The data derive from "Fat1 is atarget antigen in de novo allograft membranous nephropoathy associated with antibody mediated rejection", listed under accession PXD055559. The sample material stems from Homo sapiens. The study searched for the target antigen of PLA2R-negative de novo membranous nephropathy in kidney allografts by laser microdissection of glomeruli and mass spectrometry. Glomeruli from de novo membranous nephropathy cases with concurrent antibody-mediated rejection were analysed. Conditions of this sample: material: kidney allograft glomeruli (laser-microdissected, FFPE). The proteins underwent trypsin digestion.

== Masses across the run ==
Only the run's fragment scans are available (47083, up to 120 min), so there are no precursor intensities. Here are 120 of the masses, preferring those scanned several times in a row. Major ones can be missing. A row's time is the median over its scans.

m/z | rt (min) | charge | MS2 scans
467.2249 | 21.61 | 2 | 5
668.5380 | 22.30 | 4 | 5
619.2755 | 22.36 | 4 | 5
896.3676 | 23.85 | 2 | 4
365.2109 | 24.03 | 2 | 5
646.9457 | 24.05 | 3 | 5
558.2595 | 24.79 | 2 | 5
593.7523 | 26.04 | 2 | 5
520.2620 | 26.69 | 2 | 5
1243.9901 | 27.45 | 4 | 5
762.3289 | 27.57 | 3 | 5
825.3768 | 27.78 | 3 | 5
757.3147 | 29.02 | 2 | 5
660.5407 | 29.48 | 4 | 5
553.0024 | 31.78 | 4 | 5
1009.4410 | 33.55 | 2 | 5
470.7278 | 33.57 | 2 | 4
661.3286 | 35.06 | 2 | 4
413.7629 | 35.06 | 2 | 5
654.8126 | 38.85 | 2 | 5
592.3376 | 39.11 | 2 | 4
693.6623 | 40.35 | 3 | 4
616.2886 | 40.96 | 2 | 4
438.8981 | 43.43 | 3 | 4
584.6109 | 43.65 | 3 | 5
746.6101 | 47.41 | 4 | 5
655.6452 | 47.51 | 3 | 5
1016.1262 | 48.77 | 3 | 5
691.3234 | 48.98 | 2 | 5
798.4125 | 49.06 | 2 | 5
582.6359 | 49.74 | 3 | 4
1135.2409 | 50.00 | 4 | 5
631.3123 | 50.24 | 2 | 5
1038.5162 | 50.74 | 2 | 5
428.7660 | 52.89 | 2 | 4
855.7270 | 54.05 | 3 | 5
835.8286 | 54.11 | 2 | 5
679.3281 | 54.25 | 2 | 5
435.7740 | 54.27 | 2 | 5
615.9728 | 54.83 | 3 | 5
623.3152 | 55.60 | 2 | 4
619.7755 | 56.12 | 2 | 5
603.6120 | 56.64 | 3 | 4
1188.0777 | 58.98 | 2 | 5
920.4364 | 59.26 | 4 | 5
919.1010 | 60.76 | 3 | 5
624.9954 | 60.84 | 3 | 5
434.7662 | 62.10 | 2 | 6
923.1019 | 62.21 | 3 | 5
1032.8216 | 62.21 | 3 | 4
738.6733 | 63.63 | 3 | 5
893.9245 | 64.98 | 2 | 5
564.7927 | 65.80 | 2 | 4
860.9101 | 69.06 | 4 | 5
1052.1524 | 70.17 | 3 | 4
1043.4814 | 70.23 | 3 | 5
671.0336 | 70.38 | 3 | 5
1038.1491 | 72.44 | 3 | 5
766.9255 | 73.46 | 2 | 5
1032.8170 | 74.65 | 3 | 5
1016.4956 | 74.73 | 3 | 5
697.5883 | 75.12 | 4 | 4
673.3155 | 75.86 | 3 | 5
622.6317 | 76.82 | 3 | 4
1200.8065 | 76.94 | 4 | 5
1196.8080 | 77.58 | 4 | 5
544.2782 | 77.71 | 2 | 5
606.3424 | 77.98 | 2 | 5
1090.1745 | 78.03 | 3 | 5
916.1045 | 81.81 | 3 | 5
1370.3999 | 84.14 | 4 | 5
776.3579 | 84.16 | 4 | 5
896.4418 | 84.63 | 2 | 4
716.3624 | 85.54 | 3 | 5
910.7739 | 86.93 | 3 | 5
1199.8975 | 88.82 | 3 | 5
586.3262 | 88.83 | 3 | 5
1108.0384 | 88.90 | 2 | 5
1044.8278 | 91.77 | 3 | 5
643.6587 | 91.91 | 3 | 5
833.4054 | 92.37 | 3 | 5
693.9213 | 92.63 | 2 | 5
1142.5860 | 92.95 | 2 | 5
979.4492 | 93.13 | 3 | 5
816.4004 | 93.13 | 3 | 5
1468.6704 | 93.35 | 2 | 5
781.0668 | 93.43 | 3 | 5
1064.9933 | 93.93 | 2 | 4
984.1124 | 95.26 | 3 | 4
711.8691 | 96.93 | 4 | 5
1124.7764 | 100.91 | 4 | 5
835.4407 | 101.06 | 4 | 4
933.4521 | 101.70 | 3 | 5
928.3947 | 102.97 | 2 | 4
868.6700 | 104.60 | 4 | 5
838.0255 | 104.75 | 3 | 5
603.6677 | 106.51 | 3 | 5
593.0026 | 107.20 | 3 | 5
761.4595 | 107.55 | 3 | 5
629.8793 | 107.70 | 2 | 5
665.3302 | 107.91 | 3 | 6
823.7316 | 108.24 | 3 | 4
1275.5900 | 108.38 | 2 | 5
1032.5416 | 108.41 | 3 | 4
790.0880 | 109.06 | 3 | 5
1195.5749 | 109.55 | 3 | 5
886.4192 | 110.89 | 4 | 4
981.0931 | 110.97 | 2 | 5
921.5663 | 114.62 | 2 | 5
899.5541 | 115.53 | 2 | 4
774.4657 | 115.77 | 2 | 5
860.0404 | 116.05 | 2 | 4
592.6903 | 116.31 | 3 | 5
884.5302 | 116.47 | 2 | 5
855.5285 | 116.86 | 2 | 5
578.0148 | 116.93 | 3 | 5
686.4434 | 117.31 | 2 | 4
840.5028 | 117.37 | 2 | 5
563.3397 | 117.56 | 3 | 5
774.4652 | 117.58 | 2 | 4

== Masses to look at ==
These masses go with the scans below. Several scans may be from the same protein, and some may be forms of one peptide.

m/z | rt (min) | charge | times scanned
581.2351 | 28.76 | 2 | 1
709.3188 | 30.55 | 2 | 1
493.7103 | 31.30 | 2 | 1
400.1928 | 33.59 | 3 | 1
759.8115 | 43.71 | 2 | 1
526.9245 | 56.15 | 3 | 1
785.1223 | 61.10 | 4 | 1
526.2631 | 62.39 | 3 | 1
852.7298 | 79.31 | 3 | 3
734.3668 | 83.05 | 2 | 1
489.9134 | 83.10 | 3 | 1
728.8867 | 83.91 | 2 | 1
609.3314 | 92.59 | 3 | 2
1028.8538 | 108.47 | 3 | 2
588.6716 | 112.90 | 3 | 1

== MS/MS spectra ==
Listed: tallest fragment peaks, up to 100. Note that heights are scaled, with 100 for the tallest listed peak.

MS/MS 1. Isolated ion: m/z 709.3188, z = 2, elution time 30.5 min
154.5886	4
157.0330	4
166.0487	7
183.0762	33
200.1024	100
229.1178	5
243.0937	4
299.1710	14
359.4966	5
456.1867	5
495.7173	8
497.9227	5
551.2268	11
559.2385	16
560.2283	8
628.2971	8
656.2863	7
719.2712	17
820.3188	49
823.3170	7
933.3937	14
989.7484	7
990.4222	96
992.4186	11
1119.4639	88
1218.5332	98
Fragment ions: 183.08 b2-NH3; 200.10 b2; 229.12 int VE; 299.17 b3; 495.72 y8^2; 551.23 y9-H2O^2; 559.24 y4; 719.27 y5; 820.32 y6; 933.39 y7; 990.42 y8; 1119.46 y9; 1218.53 y10
Hits:
  AQVEGLTC(cam)SHC(cam)R | very likely, 90%

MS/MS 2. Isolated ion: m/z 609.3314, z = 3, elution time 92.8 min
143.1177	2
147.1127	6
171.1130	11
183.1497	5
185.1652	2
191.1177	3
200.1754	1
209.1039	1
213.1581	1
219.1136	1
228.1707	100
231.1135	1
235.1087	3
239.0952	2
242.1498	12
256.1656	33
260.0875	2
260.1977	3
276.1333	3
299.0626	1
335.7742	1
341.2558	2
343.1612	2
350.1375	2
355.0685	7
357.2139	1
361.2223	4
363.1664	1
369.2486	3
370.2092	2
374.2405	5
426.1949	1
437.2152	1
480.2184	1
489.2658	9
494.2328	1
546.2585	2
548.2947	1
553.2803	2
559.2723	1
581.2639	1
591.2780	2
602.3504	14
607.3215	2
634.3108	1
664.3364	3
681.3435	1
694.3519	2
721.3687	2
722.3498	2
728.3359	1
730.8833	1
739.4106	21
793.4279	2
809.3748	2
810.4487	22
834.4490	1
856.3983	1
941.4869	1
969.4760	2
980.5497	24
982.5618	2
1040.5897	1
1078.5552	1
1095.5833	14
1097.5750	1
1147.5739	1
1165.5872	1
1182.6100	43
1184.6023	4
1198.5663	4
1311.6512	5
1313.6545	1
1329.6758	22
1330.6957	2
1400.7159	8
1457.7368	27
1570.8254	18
Fragment ions: 147.11 y1; 228.17 a3; 256.17 b3; 260.20 y2; 363.17 int QSF; 370.21 b4; 1570.83 y13
Hits:
  IAANIYNKQSFTQSLK | very likely, 90%

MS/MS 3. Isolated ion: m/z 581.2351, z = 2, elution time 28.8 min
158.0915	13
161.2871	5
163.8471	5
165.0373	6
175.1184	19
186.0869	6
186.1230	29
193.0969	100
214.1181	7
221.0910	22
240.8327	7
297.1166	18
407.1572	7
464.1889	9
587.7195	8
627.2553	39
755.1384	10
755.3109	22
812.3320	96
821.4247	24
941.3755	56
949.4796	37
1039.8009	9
Fragment ions: 158.09 y1-NH3; 175.12 y1; 186.09 int GQ; 193.10 a2; 221.09 b2; 407.16 b4; 464.19 y3; 627.26 y4; 755.31 y5; 812.33 y6; 941.38 y7
Hits:
  GYEGQYC(cam)ER | near certain, 99%

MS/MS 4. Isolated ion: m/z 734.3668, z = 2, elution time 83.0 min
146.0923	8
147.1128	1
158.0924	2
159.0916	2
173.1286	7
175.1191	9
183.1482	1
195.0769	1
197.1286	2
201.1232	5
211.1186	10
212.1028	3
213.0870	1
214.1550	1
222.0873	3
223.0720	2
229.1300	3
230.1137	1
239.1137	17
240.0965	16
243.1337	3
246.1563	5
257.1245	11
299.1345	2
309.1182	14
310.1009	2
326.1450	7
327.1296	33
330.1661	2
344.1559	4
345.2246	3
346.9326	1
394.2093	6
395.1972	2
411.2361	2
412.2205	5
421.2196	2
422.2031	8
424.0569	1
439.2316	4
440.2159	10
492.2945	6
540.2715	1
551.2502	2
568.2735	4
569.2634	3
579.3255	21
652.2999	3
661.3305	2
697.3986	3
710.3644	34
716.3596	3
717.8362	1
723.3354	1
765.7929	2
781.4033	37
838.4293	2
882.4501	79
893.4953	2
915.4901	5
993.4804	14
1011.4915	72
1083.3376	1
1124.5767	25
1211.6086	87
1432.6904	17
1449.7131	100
Fragment ions: 158.09 y1-NH3; 173.13 int SL-CO; 175.12 y1; 201.12 int SL; 229.13 a2; 239.11 b2-H2O; 240.10 b2-NH3; 243.13 int LE; 246.16 y2; 257.12 b2; 326.15 b3-H2O; 327.13 b3-NH3; 330.17 int SLE; 344.16 b3; 345.22 y3; 439.23 b4-H2O; 440.22 b4-NH3; 492.29 y4; 568.27 b5-H2O; 579.33 y5; 661.33 y12-H2O^2; 710.36 y6; 781.40 y7; 882.45 y8; 993.48 y9-H2O; 1011.49 y9; 1124.58 y10; 1211.61 y11
Hits:
  QQSLETAMSFVAR | near certain, 99%

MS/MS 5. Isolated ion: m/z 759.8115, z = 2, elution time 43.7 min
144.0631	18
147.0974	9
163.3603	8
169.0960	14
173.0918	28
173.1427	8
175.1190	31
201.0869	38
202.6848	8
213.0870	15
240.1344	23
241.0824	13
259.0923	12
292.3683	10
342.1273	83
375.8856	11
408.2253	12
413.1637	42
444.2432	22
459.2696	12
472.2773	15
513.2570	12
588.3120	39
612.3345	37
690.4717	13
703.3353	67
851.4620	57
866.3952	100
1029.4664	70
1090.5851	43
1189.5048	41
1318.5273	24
Fragment ions: 173.09 a2; 175.12 y1; 201.09 b2; 241.08 int EE-H2O; 259.09 int EE; 459.27 y4; 588.31 y5; 703.34 y6; 866.40 y7; 1029.47 y8; 1189.50 y9; 1318.53 y10
Hits:
  AEEC(cam)YYDENVAR | near certain, 99%

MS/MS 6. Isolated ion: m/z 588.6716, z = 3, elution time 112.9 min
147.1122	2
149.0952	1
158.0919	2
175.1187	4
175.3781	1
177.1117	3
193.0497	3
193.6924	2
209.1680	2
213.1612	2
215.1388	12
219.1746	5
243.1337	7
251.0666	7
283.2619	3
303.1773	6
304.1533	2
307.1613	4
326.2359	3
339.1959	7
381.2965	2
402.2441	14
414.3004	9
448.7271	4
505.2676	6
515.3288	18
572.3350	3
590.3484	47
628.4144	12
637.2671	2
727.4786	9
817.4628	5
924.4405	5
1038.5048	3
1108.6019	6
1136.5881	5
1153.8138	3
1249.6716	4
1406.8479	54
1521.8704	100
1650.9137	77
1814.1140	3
Fragment ions: 158.09 y1-NH3; 175.12 y1; 213.16 int VL; 215.14 a2; 243.13 b2; 303.18 y3; 402.24 y4; 515.33 y5; 628.41 y6; 727.48 y7; 924.44 b8; 1108.60 a10; 1136.59 b10; 1249.67 b11; 1521.87 y14; 1650.91 y15
Hits:
  IEDGVLQFLVLLVAGR with a sodium ion in place of a proton (+21.982 Da) (unlocalised) | very likely, 90%

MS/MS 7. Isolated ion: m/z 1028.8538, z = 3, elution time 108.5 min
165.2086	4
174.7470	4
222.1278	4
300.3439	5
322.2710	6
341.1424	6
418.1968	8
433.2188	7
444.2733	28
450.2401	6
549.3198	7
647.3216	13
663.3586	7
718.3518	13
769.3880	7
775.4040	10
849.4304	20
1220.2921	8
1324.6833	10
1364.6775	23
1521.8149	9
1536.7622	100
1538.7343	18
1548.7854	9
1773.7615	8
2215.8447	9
Fragment ions: none
Hits: no peptide assigned

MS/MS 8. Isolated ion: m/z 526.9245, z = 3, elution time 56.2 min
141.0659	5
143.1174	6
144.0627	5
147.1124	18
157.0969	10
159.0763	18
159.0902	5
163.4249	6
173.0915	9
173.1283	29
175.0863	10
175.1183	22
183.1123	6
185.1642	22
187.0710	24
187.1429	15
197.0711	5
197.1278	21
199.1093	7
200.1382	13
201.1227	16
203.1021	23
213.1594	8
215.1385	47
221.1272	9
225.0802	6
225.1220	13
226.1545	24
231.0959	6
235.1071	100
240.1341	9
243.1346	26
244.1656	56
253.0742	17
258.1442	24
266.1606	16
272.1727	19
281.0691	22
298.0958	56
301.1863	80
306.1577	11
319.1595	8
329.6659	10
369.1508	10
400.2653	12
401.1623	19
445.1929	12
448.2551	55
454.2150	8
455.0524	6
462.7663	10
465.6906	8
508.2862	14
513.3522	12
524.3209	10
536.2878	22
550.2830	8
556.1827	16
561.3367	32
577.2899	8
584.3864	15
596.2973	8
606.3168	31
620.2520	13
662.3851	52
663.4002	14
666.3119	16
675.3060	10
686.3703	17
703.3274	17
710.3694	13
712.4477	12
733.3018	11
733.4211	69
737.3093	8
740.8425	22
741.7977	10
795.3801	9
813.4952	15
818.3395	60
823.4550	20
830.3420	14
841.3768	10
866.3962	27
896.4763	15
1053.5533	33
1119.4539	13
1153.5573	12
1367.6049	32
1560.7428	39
Fragment ions: 147.11 y1; 226.15 y2-H2O; 244.17 y2; 298.10 b2; 301.19 y3; 448.26 y4; 561.34 y5; 577.29 y10^2; 662.39 y6; 733.42 y7; 896.48 y8; 1153.56 y10
Hits:
  C(cam)HKPC(cam)YATLFGPK | near certain, 99%

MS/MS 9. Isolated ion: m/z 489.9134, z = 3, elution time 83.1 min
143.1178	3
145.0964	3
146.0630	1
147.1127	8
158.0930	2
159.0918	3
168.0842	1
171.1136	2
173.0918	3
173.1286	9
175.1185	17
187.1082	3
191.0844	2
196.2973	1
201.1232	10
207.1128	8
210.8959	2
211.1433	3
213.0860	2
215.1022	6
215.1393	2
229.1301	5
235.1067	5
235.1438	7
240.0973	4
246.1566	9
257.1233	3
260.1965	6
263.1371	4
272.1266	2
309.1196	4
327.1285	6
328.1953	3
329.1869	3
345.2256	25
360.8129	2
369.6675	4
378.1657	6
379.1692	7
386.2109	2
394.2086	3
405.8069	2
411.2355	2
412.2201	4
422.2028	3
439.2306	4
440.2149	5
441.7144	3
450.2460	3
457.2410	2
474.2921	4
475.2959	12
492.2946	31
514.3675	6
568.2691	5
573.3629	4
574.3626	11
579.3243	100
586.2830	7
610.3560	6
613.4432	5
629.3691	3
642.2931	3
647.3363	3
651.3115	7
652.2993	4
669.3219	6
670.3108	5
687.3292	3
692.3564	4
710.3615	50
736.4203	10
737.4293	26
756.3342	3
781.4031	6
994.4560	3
Same neutral mass as scan 4, at another charge and at about the same time. Recurring here: scan 4's b2, y1, y2, y3, y4, y5, y6 and y7.
Fragment ions: 143.12 int VA-CO; 145.10 int TA-CO; 158.09 y1-NH3; 171.11 int VA; 173.09 int TA; 173.13 int SL-CO; 175.12 y1; 201.12 int SL; 207.11 int SF-CO; 229.13 a2; 235.11 int SF; 240.10 b2-NH3; 246.16 y2; 257.12 b2; 327.13 b3-NH3; 328.20 y3-NH3; 345.23 y3; 439.23 b4-H2O; 440.21 b4-NH3; 457.24 b4; 492.29 y4; 568.27 b5-H2O; 579.32 y5; 586.28 b5; 669.32 b6-H2O; 670.31 b6-NH3; 687.33 b6; 692.36 y6-H2O; 710.36 y6; 781.40 y7; 994.46 y9-NH3
Hits:
  QQSLETAMSFVAR | near certain, 99%

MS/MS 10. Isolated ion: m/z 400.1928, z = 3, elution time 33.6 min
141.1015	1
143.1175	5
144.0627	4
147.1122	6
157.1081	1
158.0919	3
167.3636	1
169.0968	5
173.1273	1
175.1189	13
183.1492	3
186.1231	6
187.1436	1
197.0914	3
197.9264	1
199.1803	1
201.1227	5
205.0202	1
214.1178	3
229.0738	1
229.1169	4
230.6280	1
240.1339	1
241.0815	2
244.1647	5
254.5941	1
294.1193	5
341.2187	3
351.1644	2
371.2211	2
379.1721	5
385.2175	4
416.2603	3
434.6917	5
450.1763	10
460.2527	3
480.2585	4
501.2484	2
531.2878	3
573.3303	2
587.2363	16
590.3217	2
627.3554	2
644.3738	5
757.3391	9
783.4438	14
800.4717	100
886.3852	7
Fragment ions: 157.11 y1-H2O; 158.09 y1-NH3; 175.12 y1; 186.12 a2; 197.09 b2-NH3; 214.12 b2; 294.12 y4^2; 379.17 y6^2; 434.69 y7-H2O^2; 450.18 y3; 587.24 y4; 757.34 y6; 886.39 y7
Hits:
  VNVEGIHC(cam)DR | near certain, 99%
Another precursor seems to contribute: RLDIAGR, charge 2, m/z 400.74; its peaks: 385.22 b3; 416.26 y4; 531.29 y5; 644.37 y6

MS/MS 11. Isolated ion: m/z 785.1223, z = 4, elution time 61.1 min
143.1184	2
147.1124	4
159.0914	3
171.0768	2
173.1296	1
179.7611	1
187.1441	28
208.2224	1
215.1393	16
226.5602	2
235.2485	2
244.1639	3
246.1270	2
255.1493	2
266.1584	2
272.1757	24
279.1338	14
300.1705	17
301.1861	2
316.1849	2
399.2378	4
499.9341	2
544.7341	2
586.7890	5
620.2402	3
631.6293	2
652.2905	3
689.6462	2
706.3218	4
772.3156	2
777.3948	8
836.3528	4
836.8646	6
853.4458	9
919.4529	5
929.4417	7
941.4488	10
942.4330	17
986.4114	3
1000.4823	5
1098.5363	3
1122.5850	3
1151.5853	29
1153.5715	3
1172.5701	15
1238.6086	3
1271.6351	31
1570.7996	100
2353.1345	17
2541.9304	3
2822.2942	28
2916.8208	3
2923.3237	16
Fragment ions: 147.11 y1; 187.14 a2; 215.14 b2; 244.16 y2; 301.19 y3; 316.18 b3; 706.32 y25^4; 941.45 y25^3; 1151.59 y10; 2822.29 y25; 2923.32 y26
Hits:
  TLTPGGHAEHDGQPYC(cam)HKPC(cam)YGILFGPK | toss-up, 60%
  another sequence or form | toss-up, 40%

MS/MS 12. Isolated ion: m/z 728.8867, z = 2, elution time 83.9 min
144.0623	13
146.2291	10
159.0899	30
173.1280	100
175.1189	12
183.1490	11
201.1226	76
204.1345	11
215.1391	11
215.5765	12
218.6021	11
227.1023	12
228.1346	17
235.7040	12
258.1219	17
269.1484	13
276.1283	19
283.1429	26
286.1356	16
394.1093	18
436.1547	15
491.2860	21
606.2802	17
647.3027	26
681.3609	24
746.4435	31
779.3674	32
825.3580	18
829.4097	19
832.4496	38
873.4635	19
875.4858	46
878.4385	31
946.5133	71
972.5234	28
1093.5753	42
Fragment ions: 173.13 a2; 201.12 b2; 204.13 y2; 491.29 y5; 746.44 y7; 875.49 y8; 946.51 y9; 1093.58 y10
Hits:
  TVYFAEK(fo)VSSLGK | very likely, 90%

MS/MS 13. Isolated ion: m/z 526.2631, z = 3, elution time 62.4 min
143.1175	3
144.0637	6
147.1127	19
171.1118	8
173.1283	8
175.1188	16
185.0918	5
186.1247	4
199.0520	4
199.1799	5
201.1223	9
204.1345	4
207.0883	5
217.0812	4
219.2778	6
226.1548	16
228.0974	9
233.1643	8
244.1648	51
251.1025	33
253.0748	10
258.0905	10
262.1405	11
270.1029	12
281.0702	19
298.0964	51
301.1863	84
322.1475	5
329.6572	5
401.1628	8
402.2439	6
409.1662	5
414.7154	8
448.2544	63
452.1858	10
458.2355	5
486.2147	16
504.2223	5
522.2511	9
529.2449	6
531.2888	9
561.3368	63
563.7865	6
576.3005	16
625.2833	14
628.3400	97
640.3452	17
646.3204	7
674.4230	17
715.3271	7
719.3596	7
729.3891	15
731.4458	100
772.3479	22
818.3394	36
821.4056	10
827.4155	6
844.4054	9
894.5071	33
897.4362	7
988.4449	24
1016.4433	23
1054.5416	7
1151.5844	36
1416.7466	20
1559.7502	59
Fragment ions: 143.12 int GI-CO; 147.11 y1; 171.11 int GI; 226.15 y2-H2O; 244.16 y2; 258.09 int PC(cam); 270.10 a2; 298.10 b2; 301.19 y3; 409.17 b3-NH3; 448.25 y4; 452.19 b7^2; 561.34 y5; 576.30 y10^2; 640.35 y11^2; 674.42 y6; 731.45 y7; 894.51 y8; 988.44 a8; 1016.44 b8; 1054.54 y9; 1151.58 y10; 1416.75 y12
Hits:
  C(cam)HKPC(cam)YGILFGPK | near certain, 99%

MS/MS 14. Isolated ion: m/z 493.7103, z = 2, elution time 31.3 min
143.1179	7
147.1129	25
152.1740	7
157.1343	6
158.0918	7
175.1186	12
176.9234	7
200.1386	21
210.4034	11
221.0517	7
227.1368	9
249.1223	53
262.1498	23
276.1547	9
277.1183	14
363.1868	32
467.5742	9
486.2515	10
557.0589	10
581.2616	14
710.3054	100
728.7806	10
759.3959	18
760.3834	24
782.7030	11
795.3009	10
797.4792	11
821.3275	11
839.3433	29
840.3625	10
Fragment ions: 147.11 y1; 249.12 a2; 276.15 y2; 277.12 b2; 363.19 y3; 581.26 y5; 710.31 y6; 821.33 y7-H2O; 839.34 y7
Hits:
  FEESMSEK | near certain, 99%

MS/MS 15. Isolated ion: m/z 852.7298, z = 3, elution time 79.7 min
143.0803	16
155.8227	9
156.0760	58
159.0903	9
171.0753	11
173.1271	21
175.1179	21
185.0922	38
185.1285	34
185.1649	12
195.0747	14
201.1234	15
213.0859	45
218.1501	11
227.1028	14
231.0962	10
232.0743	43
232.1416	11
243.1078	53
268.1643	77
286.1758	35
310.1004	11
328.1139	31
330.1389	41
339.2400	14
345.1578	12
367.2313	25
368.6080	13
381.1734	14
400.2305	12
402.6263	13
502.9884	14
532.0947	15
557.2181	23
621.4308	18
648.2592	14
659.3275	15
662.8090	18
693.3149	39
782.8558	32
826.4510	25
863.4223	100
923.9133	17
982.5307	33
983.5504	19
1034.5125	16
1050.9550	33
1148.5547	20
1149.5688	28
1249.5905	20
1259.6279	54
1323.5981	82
Fragment ions: none
Hits: no reliable match

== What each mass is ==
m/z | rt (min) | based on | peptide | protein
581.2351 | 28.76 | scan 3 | GYEGQYC(cam)ER | LAMA2
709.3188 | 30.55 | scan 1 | AQVEGLTC(cam)SHC(cam)R | -
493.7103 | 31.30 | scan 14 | FEESMSEK | GLG1
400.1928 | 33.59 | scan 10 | VNVEGIHC(cam)DR | LAMA2
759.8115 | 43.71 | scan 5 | AEEC(cam)YYDENVAR | LAMA2
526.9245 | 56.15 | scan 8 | C(cam)HKPC(cam)YATLFGPK | CRIP2
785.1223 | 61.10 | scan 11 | TLTPGGHAEHDGQPYC(cam)HKPC(cam)YGILFGPK (uncertain) | CRIP2, if the peptide is right
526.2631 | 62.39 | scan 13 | C(cam)HKPC(cam)YGILFGPK | CRIP2
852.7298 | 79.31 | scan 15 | unknown | -
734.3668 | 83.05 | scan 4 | QQSLETAMSFVAR | COL6A3
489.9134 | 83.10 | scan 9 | QQSLETAMSFVAR | COL6A3
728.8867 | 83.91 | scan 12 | TVYFAEK(fo)VSSLGK | CRIP2
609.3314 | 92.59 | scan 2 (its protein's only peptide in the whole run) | IAANIYNKQSFTQSLK | KIF13A (rests on one peptide)
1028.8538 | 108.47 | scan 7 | unknown | -
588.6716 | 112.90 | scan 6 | IEDGVLQFLVLLVAGR with a sodium ion in place of a proton (+21.982 Da); the site is not settled | COL6A3

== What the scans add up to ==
- Scans 3, 5 and 10: 3 peptides of Laminin subunit alpha-2 (LAMA2, P24043). These scans cover residues 350-361, 1138-1147 and 1500-1508 of its 3122 residues.
- Scans 4, 6 and 9: 2 peptides of Collagen alpha-3(VI) chain (COL6A3, P12111). These scans cover residues 936-951 and 2484-2496 of its 3177 residues.
- Scans 8, 12 and 13: 3 peptides of Cysteine-rich protein 2 (CRIP2, P52943). These scans cover residues 11-23, 53-65 and 174-186 of its 208 residues. Scan 11 may belong here too.